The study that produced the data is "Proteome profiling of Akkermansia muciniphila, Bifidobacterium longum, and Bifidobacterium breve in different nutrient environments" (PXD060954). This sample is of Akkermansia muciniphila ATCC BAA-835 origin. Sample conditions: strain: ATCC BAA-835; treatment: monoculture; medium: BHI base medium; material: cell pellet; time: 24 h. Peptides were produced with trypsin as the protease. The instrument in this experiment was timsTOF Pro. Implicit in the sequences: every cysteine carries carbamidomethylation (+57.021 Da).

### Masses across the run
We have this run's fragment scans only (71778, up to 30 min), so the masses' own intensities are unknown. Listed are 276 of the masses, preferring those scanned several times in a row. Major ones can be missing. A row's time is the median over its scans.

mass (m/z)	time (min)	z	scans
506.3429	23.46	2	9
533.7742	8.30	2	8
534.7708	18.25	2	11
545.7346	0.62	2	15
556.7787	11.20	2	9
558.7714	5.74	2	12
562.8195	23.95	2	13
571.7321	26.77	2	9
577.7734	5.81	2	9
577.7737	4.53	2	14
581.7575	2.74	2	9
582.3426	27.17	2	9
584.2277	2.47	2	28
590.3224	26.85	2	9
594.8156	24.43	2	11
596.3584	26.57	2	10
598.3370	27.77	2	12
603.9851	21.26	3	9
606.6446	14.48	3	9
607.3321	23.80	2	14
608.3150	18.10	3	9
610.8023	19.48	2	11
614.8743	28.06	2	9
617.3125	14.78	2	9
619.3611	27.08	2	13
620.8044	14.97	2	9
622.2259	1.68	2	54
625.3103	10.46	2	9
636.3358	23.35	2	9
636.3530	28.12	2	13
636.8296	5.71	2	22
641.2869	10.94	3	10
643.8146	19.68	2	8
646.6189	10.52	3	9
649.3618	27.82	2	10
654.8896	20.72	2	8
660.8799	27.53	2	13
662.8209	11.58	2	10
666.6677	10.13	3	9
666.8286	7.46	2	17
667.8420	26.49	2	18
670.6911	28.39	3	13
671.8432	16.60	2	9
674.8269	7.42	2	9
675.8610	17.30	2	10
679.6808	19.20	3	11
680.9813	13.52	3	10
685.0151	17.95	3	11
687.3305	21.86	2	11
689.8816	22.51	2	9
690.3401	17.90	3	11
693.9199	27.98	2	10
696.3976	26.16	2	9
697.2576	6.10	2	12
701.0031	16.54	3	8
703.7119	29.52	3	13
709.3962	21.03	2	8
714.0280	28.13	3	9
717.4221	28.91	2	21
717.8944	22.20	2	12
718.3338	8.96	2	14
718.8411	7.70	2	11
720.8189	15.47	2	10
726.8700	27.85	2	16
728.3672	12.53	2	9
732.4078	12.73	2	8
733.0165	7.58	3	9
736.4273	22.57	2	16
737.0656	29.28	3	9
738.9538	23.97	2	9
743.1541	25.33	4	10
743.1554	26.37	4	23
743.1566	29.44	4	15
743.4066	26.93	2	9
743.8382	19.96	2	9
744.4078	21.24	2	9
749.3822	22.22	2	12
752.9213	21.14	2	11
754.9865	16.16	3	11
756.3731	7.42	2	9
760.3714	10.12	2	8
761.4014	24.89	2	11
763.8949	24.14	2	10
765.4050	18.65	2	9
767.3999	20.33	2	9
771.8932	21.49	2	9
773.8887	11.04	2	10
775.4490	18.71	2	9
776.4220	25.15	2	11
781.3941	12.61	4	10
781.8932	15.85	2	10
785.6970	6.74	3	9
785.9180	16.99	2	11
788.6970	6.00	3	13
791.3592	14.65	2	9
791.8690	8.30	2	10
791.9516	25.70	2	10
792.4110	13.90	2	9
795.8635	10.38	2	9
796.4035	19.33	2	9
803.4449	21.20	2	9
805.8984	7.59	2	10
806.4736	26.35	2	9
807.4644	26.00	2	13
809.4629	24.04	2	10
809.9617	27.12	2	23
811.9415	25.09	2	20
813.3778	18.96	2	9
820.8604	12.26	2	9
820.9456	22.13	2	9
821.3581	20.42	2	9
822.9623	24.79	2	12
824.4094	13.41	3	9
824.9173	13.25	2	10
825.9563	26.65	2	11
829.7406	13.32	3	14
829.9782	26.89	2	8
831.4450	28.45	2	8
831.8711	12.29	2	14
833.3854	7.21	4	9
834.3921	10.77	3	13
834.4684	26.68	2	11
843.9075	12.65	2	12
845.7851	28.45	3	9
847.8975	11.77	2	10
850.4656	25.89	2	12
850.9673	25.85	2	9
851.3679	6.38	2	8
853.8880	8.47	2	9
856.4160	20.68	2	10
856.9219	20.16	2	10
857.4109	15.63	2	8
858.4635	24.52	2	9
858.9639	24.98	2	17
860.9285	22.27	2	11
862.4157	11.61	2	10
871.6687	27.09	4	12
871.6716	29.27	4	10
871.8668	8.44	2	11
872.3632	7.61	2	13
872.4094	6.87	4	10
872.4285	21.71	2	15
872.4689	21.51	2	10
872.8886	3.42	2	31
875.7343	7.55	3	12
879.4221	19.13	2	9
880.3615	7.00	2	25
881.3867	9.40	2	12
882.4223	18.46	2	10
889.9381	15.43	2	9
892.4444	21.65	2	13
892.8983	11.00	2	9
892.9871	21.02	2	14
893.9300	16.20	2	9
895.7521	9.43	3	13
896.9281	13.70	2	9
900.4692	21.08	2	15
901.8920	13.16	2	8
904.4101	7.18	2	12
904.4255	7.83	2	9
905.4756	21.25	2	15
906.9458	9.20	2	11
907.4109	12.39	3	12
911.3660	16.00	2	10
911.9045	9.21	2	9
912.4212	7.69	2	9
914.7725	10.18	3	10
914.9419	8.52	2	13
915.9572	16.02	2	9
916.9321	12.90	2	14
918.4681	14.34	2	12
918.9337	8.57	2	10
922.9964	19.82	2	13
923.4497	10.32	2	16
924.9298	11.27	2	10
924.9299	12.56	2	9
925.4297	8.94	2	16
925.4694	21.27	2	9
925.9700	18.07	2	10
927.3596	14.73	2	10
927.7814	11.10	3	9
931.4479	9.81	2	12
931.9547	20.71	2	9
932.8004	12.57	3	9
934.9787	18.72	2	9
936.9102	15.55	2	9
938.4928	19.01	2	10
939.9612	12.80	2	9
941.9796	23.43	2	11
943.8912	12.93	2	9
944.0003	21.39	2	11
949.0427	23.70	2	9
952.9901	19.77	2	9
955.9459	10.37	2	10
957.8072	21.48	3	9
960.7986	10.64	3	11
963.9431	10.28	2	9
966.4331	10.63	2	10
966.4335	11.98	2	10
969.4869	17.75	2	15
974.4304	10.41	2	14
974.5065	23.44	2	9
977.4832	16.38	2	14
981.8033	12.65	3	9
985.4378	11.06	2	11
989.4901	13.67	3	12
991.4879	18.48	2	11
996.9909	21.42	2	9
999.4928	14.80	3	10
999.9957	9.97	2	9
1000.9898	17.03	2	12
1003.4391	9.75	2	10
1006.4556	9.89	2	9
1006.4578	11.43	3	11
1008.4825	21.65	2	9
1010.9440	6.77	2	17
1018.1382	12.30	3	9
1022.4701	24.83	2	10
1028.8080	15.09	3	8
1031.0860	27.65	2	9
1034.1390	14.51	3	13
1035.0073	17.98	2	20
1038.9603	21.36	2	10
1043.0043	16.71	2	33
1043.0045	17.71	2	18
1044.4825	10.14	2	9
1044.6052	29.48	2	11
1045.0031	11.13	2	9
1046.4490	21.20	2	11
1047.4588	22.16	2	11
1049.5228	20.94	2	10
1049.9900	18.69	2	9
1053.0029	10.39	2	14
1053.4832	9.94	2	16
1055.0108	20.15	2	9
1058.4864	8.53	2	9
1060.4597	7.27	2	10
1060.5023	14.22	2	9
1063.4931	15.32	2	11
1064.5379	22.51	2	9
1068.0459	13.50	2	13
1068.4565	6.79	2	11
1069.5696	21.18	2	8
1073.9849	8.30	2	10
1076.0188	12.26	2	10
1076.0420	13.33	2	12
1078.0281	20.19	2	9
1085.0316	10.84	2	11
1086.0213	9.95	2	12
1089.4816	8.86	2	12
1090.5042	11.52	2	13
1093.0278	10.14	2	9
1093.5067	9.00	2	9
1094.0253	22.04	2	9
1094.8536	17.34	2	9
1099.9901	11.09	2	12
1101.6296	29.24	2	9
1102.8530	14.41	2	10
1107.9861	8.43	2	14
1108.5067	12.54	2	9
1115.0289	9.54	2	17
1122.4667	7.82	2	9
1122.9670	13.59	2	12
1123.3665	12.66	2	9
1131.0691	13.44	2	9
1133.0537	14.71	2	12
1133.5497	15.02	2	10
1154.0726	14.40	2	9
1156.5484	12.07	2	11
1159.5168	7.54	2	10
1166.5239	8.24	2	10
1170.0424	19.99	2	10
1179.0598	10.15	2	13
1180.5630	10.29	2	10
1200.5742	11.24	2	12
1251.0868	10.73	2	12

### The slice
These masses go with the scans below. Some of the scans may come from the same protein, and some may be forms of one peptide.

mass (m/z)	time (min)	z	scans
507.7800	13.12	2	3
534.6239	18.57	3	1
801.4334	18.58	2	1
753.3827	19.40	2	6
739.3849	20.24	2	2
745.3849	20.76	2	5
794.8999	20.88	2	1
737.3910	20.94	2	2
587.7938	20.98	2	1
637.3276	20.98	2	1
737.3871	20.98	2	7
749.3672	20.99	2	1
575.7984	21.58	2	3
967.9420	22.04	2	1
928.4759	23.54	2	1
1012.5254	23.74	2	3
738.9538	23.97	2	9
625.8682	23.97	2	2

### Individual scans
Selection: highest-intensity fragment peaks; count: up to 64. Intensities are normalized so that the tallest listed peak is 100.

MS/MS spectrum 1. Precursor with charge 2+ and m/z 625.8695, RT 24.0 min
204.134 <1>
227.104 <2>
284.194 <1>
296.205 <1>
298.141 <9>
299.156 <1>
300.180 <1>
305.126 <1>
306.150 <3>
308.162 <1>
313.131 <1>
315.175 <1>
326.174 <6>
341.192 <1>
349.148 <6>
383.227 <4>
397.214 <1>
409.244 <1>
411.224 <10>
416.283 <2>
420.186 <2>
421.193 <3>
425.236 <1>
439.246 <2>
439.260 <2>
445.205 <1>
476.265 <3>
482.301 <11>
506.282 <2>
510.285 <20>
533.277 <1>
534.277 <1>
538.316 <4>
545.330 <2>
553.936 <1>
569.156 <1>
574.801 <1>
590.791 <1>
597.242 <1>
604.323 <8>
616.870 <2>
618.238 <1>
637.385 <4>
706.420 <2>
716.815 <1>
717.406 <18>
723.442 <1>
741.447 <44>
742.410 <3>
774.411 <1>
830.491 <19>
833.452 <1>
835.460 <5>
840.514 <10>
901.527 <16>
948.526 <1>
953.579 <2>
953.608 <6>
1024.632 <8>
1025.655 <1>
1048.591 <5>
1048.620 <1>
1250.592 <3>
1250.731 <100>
Proposed peptides:
* PEALVPVEIVGK 0.99
Protein: Catalase (Amuc_2070, B2UPA8)
Fragment matches: y2 (204.134), b2 (227.104), internal ALV (284.194), b3 (298.141), internal PVE-18 (308.162), internal PVE (326.174), a4 (383.227), b4 (411.224), y4 (416.283), a5 (482.301), b5 (510.285), y5 (545.330), parent-18^2 (616.870), b7 (706.420), y7-18 (723.442), y7 (741.447), b8 (835.460), y8 (840.514), b9 (948.526), y9 (953.608), y10 (1024.632), parent (1250.731)

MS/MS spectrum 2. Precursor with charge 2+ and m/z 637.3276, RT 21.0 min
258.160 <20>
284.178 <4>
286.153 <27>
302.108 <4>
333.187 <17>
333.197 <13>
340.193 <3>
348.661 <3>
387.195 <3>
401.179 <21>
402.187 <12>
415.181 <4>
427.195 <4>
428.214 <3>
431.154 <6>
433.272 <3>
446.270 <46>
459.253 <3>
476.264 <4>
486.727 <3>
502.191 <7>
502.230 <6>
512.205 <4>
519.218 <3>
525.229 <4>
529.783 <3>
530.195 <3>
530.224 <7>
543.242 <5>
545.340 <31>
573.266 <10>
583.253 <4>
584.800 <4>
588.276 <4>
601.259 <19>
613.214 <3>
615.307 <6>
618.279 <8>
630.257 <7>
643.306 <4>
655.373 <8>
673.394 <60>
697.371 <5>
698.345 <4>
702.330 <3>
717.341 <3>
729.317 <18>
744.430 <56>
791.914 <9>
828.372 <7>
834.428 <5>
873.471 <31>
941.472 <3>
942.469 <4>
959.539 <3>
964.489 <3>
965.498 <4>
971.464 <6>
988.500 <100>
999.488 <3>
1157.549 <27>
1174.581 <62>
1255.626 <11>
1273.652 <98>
Proposed peptides:
* VWDEAQVLTGR 0.99
Protein: Catalase (Amuc_2070, B2UPA8)
Fragment matches: a2 (258.160), b2 (286.153), y3 (333.187), b3 (401.179), internal EAQV (428.214), internal WDE (431.154), y4 (446.270), internal WDEA (502.191), a4 (502.230), b4-18 (512.205), b4 (530.224), y5 (545.340), a5 (573.266), b5-18 (583.253), b5 (601.259), y6 (673.394), b6 (729.317), y7 (744.430), b7 (828.372), y8 (873.471), b8 (941.472), y9-17 (971.464), y9 (988.500), y10-17 (1157.549), y10 (1174.581), parent (1273.652)

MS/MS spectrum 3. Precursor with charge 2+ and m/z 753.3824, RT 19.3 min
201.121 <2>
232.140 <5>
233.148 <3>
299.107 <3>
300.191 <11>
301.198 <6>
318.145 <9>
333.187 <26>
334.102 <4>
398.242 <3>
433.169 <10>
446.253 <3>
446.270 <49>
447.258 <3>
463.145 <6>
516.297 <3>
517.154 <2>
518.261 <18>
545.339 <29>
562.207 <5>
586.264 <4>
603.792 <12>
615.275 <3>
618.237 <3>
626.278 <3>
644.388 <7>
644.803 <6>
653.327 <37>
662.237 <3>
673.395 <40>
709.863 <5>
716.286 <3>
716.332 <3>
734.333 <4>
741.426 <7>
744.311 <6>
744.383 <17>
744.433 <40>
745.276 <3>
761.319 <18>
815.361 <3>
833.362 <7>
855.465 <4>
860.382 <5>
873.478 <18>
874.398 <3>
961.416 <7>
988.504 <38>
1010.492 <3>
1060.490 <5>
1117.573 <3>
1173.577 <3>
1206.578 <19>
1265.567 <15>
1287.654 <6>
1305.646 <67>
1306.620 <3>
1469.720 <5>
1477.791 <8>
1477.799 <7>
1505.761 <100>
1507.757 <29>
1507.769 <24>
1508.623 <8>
Relative to scan 2, the neutral mass is about 232.11 Da heavier. Recurring here: scan 2's y3, y4, y5, y6, y7, y8 and y9. Shifted by that mass: scan 2's b2 to 518.261 (b4 here), b5 to 833.362 (b7 here), b6 to 961.416 (b8 here), b7 to 1060.490 (b9 here), b8 to 1173.577 (b10 here).
Proposed peptides:
* SLVW[Dioxidation]DEAQVLTGR 0.90
Protein: Catalase (Amuc_2070, B2UPA8)
Fragment matches: b2 (201.121), y2 (232.140), b3 (300.191), internal VW[Dioxidation] (318.145), y3 (333.187), internal W[Dioxidation]D (334.102), internal VW[Dioxidation]D (433.169), y4 (446.270), internal W[Dioxidation]DE (463.145), b4 (518.261), y5 (545.339), y10^2 (603.792), b5-18 (615.275), y11-17^2 (644.803), y11^2 (653.327), y6 (673.395), y12^2 (709.863), b6-18 (744.311), parent-18^2 (744.383), y7 (744.433), b7-18 (815.361), b7 (833.362), y8-18 (855.465), y8 (873.478), b8 (961.416), y9 (988.504), b9 (1060.490), b10 (1173.577), y10 (1206.578), y11 (1305.646), parent (1505.761)

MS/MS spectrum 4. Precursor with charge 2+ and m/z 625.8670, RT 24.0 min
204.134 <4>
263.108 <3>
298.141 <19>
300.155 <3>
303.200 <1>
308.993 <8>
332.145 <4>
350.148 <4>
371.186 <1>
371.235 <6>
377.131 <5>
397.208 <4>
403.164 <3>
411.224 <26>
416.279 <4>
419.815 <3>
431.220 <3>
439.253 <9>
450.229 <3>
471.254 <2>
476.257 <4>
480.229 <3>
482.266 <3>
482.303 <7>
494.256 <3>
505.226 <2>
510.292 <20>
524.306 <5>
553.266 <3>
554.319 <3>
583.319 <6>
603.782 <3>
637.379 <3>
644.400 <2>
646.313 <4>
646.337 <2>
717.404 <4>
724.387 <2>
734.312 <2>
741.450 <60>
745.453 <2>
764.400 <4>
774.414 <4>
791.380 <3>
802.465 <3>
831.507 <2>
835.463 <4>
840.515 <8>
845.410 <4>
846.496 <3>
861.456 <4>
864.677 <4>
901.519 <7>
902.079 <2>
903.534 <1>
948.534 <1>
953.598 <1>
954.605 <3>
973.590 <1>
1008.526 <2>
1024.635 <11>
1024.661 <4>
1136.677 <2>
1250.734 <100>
The same precursor as scan 1 and at about the same time. Recurring here: scan 1's b8, b9, y2, y4, y7, y8, y9 and y10.
Proposed peptides:
* PEALVPVEIVGK 0.99
Protein: Catalase (Amuc_2070, B2UPA8)
Fragment matches: y2 (204.134), b3 (298.141), y3 (303.200), y7^2 (371.235), b4 (411.224), y4 (416.279), internal PVEI (439.253), b5 (510.292), y6 (644.400), y7 (741.450), b8 (835.463), y8 (840.515), b9 (948.534), y9 (953.598), y10 (1024.635), y11-17 (1136.677), parent (1250.734)

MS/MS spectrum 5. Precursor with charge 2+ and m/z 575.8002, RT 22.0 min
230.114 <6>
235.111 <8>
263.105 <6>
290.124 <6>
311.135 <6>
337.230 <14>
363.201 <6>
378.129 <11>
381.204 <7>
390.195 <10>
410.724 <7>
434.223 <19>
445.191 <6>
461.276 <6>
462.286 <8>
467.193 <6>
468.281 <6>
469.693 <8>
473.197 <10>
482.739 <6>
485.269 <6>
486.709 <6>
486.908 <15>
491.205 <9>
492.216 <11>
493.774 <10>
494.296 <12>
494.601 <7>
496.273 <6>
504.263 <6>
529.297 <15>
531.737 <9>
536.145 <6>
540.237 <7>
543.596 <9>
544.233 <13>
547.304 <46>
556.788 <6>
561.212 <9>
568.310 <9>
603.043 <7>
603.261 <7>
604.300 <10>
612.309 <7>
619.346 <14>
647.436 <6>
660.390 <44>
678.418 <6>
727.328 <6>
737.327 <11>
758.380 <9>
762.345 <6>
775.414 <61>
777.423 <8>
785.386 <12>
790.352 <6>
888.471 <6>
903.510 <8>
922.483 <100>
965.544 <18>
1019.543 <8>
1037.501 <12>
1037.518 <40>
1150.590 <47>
Proposed peptides:
* LDFDILDATK 0.99
Protein: Catalase (Amuc_2070, B2UPA8)
Fragment matches: internal DFD (378.129), y4 (434.223), b4-18 (473.197), b4 (491.205), y5-18 (529.297), y5 (547.304), b5 (604.300), y6 (660.390), y7-17 (758.380), y7 (775.414), y8 (922.483), y9 (1037.518), parent (1150.590)

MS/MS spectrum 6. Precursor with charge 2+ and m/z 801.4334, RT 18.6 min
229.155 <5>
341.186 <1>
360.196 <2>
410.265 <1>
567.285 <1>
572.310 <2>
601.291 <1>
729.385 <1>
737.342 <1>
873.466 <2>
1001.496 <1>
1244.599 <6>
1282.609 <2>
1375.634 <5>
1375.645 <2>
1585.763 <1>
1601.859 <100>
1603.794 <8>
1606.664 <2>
Proposed peptides:
* KSLVWDEAQVLTGR 0.60
* none of these 0.40
Protein: Catalase (Amuc_2070, B2UPA8), if the peptide is right
Fragment matches: b6 (729.385), y8 (873.466), parent (1601.859)

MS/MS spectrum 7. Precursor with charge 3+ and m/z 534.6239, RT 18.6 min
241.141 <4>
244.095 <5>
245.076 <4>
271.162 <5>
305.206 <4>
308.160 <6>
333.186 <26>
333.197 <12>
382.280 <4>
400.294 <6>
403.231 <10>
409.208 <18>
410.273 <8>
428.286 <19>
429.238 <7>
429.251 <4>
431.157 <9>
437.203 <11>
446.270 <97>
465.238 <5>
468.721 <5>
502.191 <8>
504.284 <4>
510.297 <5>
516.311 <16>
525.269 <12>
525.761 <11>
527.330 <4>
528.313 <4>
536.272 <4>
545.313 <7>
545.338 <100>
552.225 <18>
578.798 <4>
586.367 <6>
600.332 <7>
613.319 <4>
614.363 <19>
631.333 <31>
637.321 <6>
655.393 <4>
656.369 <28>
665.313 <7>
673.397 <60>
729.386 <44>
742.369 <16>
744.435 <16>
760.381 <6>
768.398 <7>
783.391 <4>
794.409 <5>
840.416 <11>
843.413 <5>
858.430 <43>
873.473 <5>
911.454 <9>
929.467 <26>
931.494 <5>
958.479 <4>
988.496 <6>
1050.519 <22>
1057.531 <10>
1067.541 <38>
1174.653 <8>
Against scan 2, the neutral mass is about 328.21 Da heavier. Recurring here: that scan's y3, y4, y5, y6, y7, y8 and y9. Shifted by that mass: scan 2's b2 to 614.363 (b5 here), b3 to 729.386 (b6 here), b4 to 858.430 (b7 here), b5 to 929.467 (b8 here), b6 to 1057.531 (b9 here).
Proposed peptides:
* KSLVWDEAQVLTGR 0.99
Protein: Catalase (Amuc_2070, B2UPA8)
Fragment matches: internal DE (245.076), y3 (333.186), b4-18 (410.273), b4 (428.286), internal WDE (431.157), y4 (446.270), b8^2 (465.238), internal WDEA (502.191), y5-18 (527.330), y5-17 (528.313), y5 (545.338), b10^2 (578.798), a5 (586.367), b5 (614.363), y11^2 (637.321), y6-17 (656.369), y6 (673.397), b6 (729.386), y7 (744.435), b7-18 (840.416), b7 (858.430), y8 (873.473), b8-18 (911.454), b8 (929.467), y9 (988.496), b9 (1057.531)

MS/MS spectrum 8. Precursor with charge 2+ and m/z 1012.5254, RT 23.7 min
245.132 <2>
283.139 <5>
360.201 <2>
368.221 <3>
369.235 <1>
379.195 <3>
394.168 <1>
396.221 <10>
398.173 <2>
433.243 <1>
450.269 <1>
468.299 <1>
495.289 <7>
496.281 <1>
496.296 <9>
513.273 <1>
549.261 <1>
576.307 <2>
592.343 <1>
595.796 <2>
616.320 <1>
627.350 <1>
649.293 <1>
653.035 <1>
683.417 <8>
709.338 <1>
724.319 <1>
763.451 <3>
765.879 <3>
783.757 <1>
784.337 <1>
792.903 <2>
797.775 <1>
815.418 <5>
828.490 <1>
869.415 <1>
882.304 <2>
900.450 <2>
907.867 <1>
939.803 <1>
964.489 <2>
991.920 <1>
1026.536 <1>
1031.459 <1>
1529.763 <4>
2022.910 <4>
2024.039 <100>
Proposed peptides:
* PANIVPGIDFSDDPLLQGR 0.80
* none of these 0.20
Protein: Catalase (Amuc_2070, B2UPA8), if the peptide is right
Fragment matches: b3 (283.139), y3 (360.201), b4-17 (379.195), b4 (396.221), b5 (495.289), b6 (592.343), y6 (683.417), y14 (1529.763), parent (2024.039)

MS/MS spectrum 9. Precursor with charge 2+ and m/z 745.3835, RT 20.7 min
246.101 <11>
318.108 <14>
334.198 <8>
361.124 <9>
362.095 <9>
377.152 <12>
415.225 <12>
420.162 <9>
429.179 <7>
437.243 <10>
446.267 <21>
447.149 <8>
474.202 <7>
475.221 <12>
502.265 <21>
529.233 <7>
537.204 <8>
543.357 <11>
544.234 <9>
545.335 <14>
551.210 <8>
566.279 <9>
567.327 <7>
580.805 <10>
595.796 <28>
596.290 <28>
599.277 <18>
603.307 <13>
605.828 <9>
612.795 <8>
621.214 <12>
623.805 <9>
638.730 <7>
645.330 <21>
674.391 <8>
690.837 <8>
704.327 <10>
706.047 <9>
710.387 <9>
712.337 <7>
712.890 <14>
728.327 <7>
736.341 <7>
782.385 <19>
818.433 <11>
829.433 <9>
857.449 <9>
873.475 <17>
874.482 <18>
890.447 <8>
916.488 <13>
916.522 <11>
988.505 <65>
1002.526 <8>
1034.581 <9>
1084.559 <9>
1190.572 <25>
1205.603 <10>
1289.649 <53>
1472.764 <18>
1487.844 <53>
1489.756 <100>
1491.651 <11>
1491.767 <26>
Compared with scan 3, this peptide measures about 16.00 Da lighter. Recurring here: scan 3's y4, y5, y8 and y9. Moved by the same mass, divided by the ion's charge: that scan's b4 to 502.265, y10 to 1190.572, y10^2 to 595.796, y11 to 1289.649, y11^2 to 645.330.
Proposed peptides:
* SLVW[Oxidation]DEAQVLTGR 0.90
Protein: Catalase (Amuc_2070, B2UPA8)
Fragment matches: y8^2 (437.243), y4 (446.267), internal W[Oxidation]DE (447.149), b4 (502.265), y5 (545.335), y10^2 (595.796), b5-18 (599.277), y11^2 (645.330), b6-18 (728.327), y8 (873.475), y8 13C (874.482), y9 (988.505), y10 (1190.572), y11 (1289.649), parent (1489.756)

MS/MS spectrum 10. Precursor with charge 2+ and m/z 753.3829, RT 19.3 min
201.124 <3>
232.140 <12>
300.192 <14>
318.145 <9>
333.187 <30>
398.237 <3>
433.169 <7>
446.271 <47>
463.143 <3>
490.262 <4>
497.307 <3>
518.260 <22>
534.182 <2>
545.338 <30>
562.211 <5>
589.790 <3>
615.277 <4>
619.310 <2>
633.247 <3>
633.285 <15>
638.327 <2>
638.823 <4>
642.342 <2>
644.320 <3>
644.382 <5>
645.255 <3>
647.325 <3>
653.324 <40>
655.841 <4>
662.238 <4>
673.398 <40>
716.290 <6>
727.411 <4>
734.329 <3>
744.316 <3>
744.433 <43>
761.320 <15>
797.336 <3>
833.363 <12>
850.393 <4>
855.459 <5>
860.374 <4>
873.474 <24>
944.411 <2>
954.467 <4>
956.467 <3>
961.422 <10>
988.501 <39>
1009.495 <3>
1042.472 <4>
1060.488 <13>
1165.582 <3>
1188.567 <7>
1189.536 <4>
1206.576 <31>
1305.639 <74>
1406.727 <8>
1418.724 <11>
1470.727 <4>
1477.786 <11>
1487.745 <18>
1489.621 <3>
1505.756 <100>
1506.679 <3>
Same precursor as scan 3 and at about the same time. Shared peaks include scan 3's y5, y6, y7, y8, y9, y10, y11 and y11^2.
Proposed peptides:
* SLVW[Dioxidation]DEAQVLTGR 0.90
Protein: Catalase (Amuc_2070, B2UPA8)
Fragment matches: b2 (201.124), y2 (232.140), b3 (300.192), internal VW[Dioxidation] (318.145), y3 (333.187), internal VW[Dioxidation]D (433.169), y4 (446.271), internal W[Dioxidation]DE (463.143), a4 (490.262), b4 (518.260), internal W[Dioxidation]DEA (534.182), y5 (545.338), internal VW[Dioxidation]DE (562.211), b5-18 (615.277), b5 (633.285), y11-18^2 (644.320), y11^2 (653.324), y6 (673.398), y7-17 (727.411), b6-18 (744.316), y7 (744.433), b7 (833.363), y8-18 (855.459), y8 (873.474), b8 (961.422), y9 (988.501), b9-18 (1042.472), b9 (1060.488), y10-18 (1188.567), y10-17 (1189.536), y10 (1206.576), y11 (1305.639), y12 (1418.724), parent (1505.756)

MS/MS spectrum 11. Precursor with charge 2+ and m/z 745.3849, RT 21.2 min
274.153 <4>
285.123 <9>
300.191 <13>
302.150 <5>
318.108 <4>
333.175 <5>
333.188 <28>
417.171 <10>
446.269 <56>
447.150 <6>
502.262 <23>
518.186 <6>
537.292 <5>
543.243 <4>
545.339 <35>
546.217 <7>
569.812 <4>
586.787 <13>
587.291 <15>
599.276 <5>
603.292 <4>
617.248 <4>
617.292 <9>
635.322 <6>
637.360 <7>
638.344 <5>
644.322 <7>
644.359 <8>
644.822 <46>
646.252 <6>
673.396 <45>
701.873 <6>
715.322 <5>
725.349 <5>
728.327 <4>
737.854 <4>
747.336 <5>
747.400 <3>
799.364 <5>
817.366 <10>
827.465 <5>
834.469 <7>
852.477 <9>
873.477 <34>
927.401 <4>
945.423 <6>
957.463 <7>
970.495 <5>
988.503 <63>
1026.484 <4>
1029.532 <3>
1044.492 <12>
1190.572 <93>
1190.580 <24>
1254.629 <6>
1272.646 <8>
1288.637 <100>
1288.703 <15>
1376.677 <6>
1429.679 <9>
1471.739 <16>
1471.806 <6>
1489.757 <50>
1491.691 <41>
Same precursor as scan 9 and at about the same time. The peaks in common include that scan's b4, y4, y5, y8, y9 and y10.
Proposed peptides:
* SLVW[Oxidation]DEAQVLTGR 0.90
Protein: Catalase (Amuc_2070, B2UPA8)
Fragment matches: internal VW[Oxidation]-28 (274.153), b3 (300.191), internal VW[Oxidation] (302.150), internal W[Oxidation]D (318.108), y3 (333.188), y4 (446.269), internal W[Oxidation]DE (447.150), b4 (502.262), internal W[Oxidation]DEA (518.186), y5 (545.339), internal VW[Oxidation]DE (546.217), y10-18^2 (586.787), y10-18^2 13C (587.291), b5-18 (599.276), b5 (617.292), y6 (673.396), y12^2 (701.873), b6-18 (728.327), b7-18 (799.364), b7 (817.366), y8 (873.477), b8 (945.423), y9-18 (970.495), y9 (988.503), b9-18 (1026.484), b9 (1044.492), y10 (1190.580), parent (1489.757)

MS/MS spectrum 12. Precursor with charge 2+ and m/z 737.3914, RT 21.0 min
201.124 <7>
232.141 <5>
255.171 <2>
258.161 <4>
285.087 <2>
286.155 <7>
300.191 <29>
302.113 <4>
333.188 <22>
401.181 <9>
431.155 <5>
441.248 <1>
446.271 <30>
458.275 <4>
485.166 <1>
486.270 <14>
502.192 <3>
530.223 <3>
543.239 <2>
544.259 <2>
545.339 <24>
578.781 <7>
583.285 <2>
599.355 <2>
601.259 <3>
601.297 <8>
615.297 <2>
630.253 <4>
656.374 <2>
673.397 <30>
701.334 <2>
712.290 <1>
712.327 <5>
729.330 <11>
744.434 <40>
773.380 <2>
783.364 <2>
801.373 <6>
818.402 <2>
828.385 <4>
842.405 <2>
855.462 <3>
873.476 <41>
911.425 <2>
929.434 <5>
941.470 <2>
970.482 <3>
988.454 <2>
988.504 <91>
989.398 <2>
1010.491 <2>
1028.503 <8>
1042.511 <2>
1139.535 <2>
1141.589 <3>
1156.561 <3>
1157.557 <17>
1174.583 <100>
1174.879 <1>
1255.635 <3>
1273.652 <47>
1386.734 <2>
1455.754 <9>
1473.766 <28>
Relative to scan 9, the neutral mass is about 15.98 Da lighter. Recurring here: that scan's y4, y5, y8 and y9. Moved by the same mass: scan 9's b4 to 486.270, y10 to 1174.583, y11 to 1273.652.
Proposed peptides:
* SLVWDEAQVLTGR 0.90
Protein: Catalase (Amuc_2070, B2UPA8)
Fragment matches: b2 (201.124), y2 (232.141), internal VW-28 (258.161), internal VW (286.155), b3 (300.191), internal WD (302.113), y3 (333.188), internal VWD (401.181), internal WDE (431.155), y4 (446.271), a4 (458.275), b4 (486.270), internal WDEA (502.192), internal VWDE (530.223), y5 (545.339), b5-18 (583.285), b5 (601.297), y6-17 (656.374), y6 (673.397), b6-18 (712.327), y7 (744.434), a7 (773.380), b7-18 (783.364), b7 (801.373), y8-18 (855.462), y8 (873.476), b8-18 (911.425), b8 (929.434), y9 (988.504), b9-18 (1010.491), b9 (1028.503), b10 (1141.589), y10-17 (1157.557), y10 (1174.583), y11-18 (1255.635), y11 (1273.652), y12 (1386.734), parent (1473.766)

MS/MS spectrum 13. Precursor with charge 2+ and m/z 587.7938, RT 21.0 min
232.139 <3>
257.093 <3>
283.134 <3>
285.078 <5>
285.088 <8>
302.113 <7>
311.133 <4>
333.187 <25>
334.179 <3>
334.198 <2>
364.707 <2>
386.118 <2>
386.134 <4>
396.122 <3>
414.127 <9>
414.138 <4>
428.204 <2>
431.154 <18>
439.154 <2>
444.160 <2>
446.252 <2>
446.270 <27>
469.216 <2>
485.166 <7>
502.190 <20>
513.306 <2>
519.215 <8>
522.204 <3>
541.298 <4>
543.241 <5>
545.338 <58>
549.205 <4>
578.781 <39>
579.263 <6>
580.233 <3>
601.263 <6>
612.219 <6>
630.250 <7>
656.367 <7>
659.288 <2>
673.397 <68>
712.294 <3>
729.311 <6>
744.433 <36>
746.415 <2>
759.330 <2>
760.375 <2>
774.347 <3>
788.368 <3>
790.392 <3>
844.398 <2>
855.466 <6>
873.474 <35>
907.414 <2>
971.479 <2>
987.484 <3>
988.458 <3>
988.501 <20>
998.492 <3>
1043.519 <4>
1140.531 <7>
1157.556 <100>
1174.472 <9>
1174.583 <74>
Against scan 2, this peptide measures about 99.07 Da lighter. Shared peaks include that scan's y3, y4, y5, y6, y7, y8 and y9. Moved by the same mass: scan 2's b3 to 302.113 (b2 here), b4 to 431.154 (b3 here), b5 to 502.190 (b4 here), b6 to 630.250 (b5 here), b7 to 729.311 (b6 here).
Proposed peptides:
* WDEAQVLTGR 0.99
Protein: Catalase (Amuc_2070, B2UPA8)
Fragment matches: y2 (232.139), b2 (302.113), y3 (333.187), b3 (431.154), y4 (446.270), b4 (502.190), y5 (545.338), b5 (630.250), y6-17 (656.367), y6 (673.397), b6-17 (712.294), b6 (729.311), y7 (744.433), y8-18 (855.466), y8 (873.474), y9-17 (971.479), y9 (988.501), parent (1174.583)

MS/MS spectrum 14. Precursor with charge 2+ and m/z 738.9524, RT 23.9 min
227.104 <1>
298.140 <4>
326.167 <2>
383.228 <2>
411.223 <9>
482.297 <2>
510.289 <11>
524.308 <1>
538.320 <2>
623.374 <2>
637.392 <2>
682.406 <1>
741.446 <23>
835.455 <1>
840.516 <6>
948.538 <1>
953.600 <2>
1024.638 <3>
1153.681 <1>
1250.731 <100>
Compared with scan 1, the neutral mass is about 226.17 Da heavier. The peaks in common include scan 1's y7, y8, y9 and y10. Moved by the same mass: that scan's b3 to 524.308 (b5 here), b4 to 637.392 (b6 here).
Proposed peptides:
* LIPEALVPVEIVGK 0.99
Protein: Catalase (Amuc_2070, B2UPA8)
Fragment matches: internal PE (227.104), internal PEA (298.140), internal IPEA (411.223), internal PEALV (510.289), b5 (524.308), internal PVEIV (538.320), b6 (637.392), y13^2 (682.406), y7 (741.446), y8 (840.516), y9 (953.600), y10 (1024.638), y11 (1153.681), y12 (1250.731)

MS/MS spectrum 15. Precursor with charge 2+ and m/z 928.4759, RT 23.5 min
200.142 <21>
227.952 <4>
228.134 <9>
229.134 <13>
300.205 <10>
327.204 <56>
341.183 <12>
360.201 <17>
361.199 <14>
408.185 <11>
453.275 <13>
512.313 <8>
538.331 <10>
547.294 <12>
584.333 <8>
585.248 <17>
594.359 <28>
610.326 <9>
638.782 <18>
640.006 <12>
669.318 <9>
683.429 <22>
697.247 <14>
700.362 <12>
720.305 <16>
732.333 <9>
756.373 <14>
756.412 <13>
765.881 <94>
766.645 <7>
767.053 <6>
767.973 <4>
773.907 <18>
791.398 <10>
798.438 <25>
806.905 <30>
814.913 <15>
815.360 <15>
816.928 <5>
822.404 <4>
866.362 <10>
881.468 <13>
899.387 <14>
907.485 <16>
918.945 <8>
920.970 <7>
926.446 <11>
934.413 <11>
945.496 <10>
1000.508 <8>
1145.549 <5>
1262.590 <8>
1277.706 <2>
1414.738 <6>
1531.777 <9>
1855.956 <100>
Proposed peptides:
* NIVPGIDFSDDPLLQGR 0.80
* none of these 0.20
Protein: Catalase (Amuc_2070, B2UPA8), if the peptide is right
Fragment matches: a2 (200.142), b2 (228.134), b3 (327.204), y3 (360.201), b6 (594.359), y6 (683.429), y14-18^2 (756.373), y7 (798.438), y15^2 (814.913), b9-17 (926.446), y9 (1000.508), y11 (1262.590), parent (1855.956)

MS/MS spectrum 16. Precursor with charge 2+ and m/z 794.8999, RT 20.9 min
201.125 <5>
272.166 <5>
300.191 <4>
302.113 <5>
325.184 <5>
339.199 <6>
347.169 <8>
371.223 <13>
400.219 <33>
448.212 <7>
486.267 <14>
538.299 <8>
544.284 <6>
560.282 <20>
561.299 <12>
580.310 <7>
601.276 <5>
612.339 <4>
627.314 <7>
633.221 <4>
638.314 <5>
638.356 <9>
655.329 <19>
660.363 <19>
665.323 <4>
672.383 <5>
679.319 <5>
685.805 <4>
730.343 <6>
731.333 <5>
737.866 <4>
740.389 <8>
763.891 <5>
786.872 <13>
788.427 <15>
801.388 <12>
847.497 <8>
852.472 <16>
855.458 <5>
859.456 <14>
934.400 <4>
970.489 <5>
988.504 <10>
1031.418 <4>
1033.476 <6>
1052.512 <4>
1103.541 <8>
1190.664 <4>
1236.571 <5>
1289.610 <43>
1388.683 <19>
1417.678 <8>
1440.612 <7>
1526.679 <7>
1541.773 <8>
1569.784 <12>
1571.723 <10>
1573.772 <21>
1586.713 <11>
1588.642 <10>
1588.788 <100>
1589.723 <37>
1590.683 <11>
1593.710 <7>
Relative to scan 12, this peptide measures about 115.02 Da heavier. Shared peaks include that scan's b2, b3, b4 and b7. Shifted by that mass: scan 12's y3 to 448.212 (y4 here), y4 to 561.299 (y5 here), y5 to 660.363 (y6 here), y6 to 788.427 (y7 here), y7 to 859.456 (y8 here).
Proposed peptides:
* SLVWDEAQVLTGRD 0.99
Protein: Catalase (Amuc_2070, B2UPA8)
Fragment matches: b2 (201.125), b3 (300.191), y3 (347.169), y4 (448.212), b4 (486.267), y5 (561.299), y6 (660.363), b6 (730.343), y7 (788.427), b7 (801.388), y8 (859.456), y9-18 (970.489), y9 (988.504), y10 (1103.541), y11 (1289.610), y12 (1388.683), parent (1588.788)

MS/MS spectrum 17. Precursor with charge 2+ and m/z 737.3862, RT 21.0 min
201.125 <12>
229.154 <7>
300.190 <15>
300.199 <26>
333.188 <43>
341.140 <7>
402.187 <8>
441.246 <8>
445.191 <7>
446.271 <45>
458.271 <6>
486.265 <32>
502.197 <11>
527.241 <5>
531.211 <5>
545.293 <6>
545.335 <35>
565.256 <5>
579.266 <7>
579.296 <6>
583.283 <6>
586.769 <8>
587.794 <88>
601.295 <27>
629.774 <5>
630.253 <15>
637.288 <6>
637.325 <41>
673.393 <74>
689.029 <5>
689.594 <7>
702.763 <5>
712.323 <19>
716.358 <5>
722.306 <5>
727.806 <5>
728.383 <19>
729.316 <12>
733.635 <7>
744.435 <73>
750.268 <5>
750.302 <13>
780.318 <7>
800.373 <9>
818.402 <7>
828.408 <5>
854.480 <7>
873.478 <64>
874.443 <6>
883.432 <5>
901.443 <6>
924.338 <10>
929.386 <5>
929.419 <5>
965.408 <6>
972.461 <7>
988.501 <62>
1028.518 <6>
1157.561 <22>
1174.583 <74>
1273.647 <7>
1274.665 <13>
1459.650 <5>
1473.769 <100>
Same precursor as scan 12 and at about the same time. The peaks in common include that scan's y4, y5, y6, y7, y8, y9, y10 and y11.
Proposed peptides:
* SLVWDEAQVLTGR 0.99
Protein: Catalase (Amuc_2070, B2UPA8)
Fragment matches: b2 (201.125), b3 (300.190), y3 (333.188), y4 (446.271), a4 (458.271), b4 (486.265), y5 (545.335), b5-18 (583.283), y10^2 (587.794), b5 (601.295), y11^2 (637.325), y6 (673.393), b6-18 (712.323), parent-18^2 (728.383), y7 (744.435), y8 (873.478), a8 (901.443), b8 (929.419), y9 (988.501), b9 (1028.518), y10-17 (1157.561), y10 (1174.583), y11 (1273.647), parent (1473.769)

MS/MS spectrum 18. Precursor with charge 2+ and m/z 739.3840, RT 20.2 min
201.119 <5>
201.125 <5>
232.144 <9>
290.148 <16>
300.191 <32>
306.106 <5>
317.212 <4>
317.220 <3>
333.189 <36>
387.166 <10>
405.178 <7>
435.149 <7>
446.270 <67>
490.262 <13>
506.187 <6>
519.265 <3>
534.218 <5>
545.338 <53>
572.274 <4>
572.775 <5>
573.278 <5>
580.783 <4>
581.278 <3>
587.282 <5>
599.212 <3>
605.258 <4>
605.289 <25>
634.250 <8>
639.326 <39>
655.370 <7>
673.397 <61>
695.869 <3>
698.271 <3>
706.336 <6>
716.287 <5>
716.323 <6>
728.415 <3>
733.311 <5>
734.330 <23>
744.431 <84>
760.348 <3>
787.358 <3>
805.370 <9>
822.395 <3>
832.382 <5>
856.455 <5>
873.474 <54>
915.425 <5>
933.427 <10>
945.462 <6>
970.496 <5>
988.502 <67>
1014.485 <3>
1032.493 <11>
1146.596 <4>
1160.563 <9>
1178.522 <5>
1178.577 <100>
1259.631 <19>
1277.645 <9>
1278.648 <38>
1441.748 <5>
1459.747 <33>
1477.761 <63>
Relative to scan 12, the neutral mass is about 3.99 Da heavier. Recurring here: that scan's y2, y3, y4, y5, y6, y7, y8 and y9. Shifted by that mass: scan 12's b4 to 490.262, b5 to 605.289, b7 to 805.370, b8 to 933.427, b9 to 1032.493.
Proposed peptides:
* SLVW[Trp->Kynurenin]DEAQVLTGR 0.90
Protein: Catalase (Amuc_2070, B2UPA8)
Fragment matches: b2 (201.125), y2 (232.144), internal VW[Trp->Kynurenin] (290.148), b3 (300.191), internal W[Trp->Kynurenin]D (306.106), y3 (333.189), internal VW[Trp->Kynurenin]D (405.178), internal W[Trp->Kynurenin]DE (435.149), y4 (446.270), b4 (490.262), internal W[Trp->Kynurenin]DEA (506.187), internal VW[Trp->Kynurenin]DE (534.218), y5 (545.338), y10-18^2 (580.783), y10-17^2 (581.278), b5-18 (587.282), b5 (605.289), y11^2 (639.326), y6 (673.397), y12^2 (695.869), a6 (706.336), b6-18 (716.323), b6 (734.330), y7 (744.431), b7-18 (787.358), b7 (805.370), y8-17 (856.455), y8 (873.474), b8-18 (915.425), b8 (933.427), y9-18 (970.496), y9 (988.502), b9-18 (1014.485), b9 (1032.493), y10-18 (1160.563), y10 (1178.577), y11-18 (1259.631), y11 (1277.645), parent (1477.761)

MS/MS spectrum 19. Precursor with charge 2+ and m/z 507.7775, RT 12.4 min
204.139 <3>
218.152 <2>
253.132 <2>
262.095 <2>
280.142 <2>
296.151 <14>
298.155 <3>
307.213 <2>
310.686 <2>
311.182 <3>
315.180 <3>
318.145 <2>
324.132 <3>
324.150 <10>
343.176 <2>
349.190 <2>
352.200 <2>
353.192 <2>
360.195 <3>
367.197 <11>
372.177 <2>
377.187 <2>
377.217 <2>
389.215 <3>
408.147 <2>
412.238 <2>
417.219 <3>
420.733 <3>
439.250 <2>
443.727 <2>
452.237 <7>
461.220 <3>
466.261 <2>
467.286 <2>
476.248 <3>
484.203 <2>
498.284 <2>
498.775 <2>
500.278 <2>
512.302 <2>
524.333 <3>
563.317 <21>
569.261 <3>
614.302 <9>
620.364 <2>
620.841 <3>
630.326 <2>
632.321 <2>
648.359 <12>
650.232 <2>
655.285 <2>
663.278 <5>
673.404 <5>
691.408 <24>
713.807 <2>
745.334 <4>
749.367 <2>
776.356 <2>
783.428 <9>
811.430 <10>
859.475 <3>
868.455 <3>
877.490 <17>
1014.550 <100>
Proposed peptides:
* HWKPVYGK 0.99
Protein: Catalase (Amuc_2070, B2UPA8)
Fragment matches: a2 (296.151), b2 (324.150), y3 (367.197), y7^2 (439.250), b3 (452.237), y4 (466.261), parent-18^2 (498.775), y5 (563.317), a5 (620.364), b5 (648.359), y6 (691.408), a6 (783.428), b6 (811.430), b7 (868.455), y7 (877.490), parent (1014.550)

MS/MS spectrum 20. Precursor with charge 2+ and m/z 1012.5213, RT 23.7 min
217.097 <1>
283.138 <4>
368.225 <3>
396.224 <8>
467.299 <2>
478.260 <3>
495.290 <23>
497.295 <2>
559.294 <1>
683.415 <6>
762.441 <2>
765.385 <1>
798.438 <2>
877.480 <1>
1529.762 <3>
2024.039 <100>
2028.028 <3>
Proposed peptides:
* PANIVPGIDFSDDPLLQGR 0.90
Protein: Catalase (Amuc_2070, B2UPA8)
Fragment matches: b3 (283.138), a4 (368.225), b4 (396.224), a5 (467.299), b5-17 (478.260), b5 (495.290), y6 (683.415), b8 (762.441), y14^2 (765.385), y7 (798.438), b9 (877.480), y14 (1529.762), parent (2024.039)

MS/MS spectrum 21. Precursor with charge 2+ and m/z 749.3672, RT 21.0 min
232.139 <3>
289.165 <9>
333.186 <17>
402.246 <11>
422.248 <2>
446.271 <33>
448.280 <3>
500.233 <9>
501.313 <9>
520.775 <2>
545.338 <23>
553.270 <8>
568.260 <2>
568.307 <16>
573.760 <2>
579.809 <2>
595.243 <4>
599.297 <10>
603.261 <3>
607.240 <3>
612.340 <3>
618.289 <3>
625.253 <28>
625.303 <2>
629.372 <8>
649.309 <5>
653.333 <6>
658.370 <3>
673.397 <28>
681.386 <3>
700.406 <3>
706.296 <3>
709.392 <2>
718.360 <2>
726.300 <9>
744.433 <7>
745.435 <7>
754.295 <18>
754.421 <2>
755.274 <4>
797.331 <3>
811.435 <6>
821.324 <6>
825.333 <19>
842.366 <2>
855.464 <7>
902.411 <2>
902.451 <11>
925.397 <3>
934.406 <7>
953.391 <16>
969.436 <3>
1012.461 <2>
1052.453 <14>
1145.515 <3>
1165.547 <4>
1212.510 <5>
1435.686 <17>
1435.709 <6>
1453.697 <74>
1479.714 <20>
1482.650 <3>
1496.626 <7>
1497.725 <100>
Against scan 12, the neutral mass is about 23.95 Da heavier. Recurring here: scan 12's y2, y3, y4, y5, y6 and y7. Shifted by that mass: that scan's b5 to 625.253, b7 to 825.333, b8 to 953.391, b9 to 1052.453, b10 to 1165.547.
Proposed peptides:
* SLVWDEAQVLTGR, carrying an aluminium ion in place of three protons (+23.958 Da) at an undetermined site 0.90
Protein: Catalase (Amuc_2070, B2UPA8)
Fragment matches: y2 (232.139), y3 (333.186), y4 (446.271), y5 (545.338), b5-18 (607.240), b5 (625.253), y11^2 (649.309), y6 (673.397), a6 (726.300), y7 (744.433), b6 (754.295), b7 (825.333), y8-18 (855.464), a8 (925.397), b8 (953.391), y9 (1012.461), b9 (1052.453), b10 (1165.547), parent (1497.725)

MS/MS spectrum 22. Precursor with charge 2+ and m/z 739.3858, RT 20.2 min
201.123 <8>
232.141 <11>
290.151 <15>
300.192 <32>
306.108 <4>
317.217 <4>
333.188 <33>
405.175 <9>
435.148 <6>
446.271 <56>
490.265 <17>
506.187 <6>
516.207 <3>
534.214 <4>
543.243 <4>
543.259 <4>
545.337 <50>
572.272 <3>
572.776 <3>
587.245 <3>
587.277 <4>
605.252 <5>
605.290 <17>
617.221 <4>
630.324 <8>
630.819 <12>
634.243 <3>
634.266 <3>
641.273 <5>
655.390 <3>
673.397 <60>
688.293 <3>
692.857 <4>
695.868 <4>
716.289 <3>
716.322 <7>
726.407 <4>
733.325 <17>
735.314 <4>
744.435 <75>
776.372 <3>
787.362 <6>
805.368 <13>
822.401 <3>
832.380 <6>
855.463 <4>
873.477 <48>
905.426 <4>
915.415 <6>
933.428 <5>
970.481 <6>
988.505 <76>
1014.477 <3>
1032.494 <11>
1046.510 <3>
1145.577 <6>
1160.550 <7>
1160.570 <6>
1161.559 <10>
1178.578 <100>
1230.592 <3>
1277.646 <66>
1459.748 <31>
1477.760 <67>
Same precursor as scan 18 and at about the same time. The peaks in common include that scan's y5, y6, y7, y8, y9, y10, y11 and y12^2.
Proposed peptides:
* SLVW[Trp->Kynurenin]DEAQVLTGR 0.90
Protein: Catalase (Amuc_2070, B2UPA8)
Fragment matches: b2 (201.123), y2 (232.141), internal VW[Trp->Kynurenin] (290.151), b3 (300.192), internal W[Trp->Kynurenin]D (306.108), y3 (333.188), internal VW[Trp->Kynurenin]D (405.175), internal W[Trp->Kynurenin]DE (435.148), y4 (446.271), b4 (490.265), internal W[Trp->Kynurenin]DEA (506.187), y5 (545.337), b5-18 (587.277), b5 (605.290), y11-18^2 (630.324), y11-17^2 (630.819), y6-18 (655.390), y6 (673.397), y12^2 (695.868), b6-18 (716.322), y7 (744.435), b7-18 (787.362), b7 (805.368), y8-18 (855.463), y8 (873.477), b8-18 (915.415), b8 (933.428), y9 (988.505), b9-18 (1014.477), b9 (1032.494), b10 (1145.577), y10-18 (1160.570), y10-17 (1161.559), y10 (1178.578), y11 (1277.646), parent (1477.760)

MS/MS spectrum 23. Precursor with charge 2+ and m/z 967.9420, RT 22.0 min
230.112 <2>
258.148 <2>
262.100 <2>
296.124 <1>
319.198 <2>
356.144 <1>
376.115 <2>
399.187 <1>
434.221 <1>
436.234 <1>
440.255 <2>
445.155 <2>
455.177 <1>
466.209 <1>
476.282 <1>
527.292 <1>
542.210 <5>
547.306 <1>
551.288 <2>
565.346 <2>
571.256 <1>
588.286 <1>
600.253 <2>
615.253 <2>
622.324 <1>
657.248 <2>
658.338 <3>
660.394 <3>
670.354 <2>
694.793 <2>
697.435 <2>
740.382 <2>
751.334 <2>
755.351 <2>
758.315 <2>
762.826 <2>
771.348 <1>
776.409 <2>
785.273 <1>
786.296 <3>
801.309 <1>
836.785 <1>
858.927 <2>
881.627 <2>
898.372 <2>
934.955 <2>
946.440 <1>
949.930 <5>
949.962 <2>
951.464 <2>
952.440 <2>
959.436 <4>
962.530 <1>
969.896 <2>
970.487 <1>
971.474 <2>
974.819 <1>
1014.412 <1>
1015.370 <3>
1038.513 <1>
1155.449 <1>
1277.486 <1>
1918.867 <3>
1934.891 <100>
Compared with scan 5, this peptide measures about 784.28 Da heavier. The peaks in common include that scan's y4, y5 and y6.
Proposed peptides:
* PEEDADQLDFDILDATK 0.90
Protein: Catalase (Amuc_2070, B2UPA8)
Fragment matches: y3 (319.198), b3 (356.144), y4 (434.221), b5 (542.210), y5 (547.306), b6 (657.248), y6 (660.394), b8 (898.372), parent-17^2 (959.436), parent (1934.891)

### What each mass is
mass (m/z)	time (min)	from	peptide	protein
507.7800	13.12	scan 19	HWKPVYGK	Catalase (B2UPA8)
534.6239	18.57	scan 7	KSLVWDEAQVLTGR	Catalase (B2UPA8)
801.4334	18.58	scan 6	KSLVWDEAQVLTGR (uncertain)	Catalase (B2UPA8), if the peptide is right
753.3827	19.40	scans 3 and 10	SLVW[Dioxidation]DEAQVLTGR	Catalase (B2UPA8)
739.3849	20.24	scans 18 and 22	SLVW[Trp->Kynurenin]DEAQVLTGR	Catalase (B2UPA8)
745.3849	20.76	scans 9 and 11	SLVW[Oxidation]DEAQVLTGR	Catalase (B2UPA8)
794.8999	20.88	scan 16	SLVWDEAQVLTGRD	Catalase (B2UPA8)
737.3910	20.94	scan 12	SLVWDEAQVLTGR	Catalase (B2UPA8)
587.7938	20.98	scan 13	WDEAQVLTGR	Catalase (B2UPA8)
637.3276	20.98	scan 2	VWDEAQVLTGR	Catalase (B2UPA8)
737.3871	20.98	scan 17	SLVWDEAQVLTGR	Catalase (B2UPA8)
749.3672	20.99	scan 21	SLVWDEAQVLTGR with an aluminium ion in place of three protons (+23.958 Da); the site is not settled	Catalase (B2UPA8)
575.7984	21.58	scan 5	LDFDILDATK	Catalase (B2UPA8)
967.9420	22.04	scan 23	PEEDADQLDFDILDATK	Catalase (B2UPA8)
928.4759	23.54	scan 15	NIVPGIDFSDDPLLQGR (uncertain)	Catalase (B2UPA8), if the peptide is right
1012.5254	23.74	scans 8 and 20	PANIVPGIDFSDDPLLQGR	Catalase (B2UPA8)
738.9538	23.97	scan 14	LIPEALVPVEIVGK	Catalase (B2UPA8)
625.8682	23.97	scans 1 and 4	PEALVPVEIVGK	Catalase (B2UPA8)

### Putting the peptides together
- Scans 1, 2, 3, 4, 5, 7, 9, 10, 11, 12, 13, 14, 16, 17, 18, 19, 20, 21, 22 and 23: 11 peptides of Catalase (Amuc_2070, B2UPA8). These scans cover residues 290-312, 340-370 and 391-409 of its 751 residues. Scans 6, 8 and 15 may belong here too.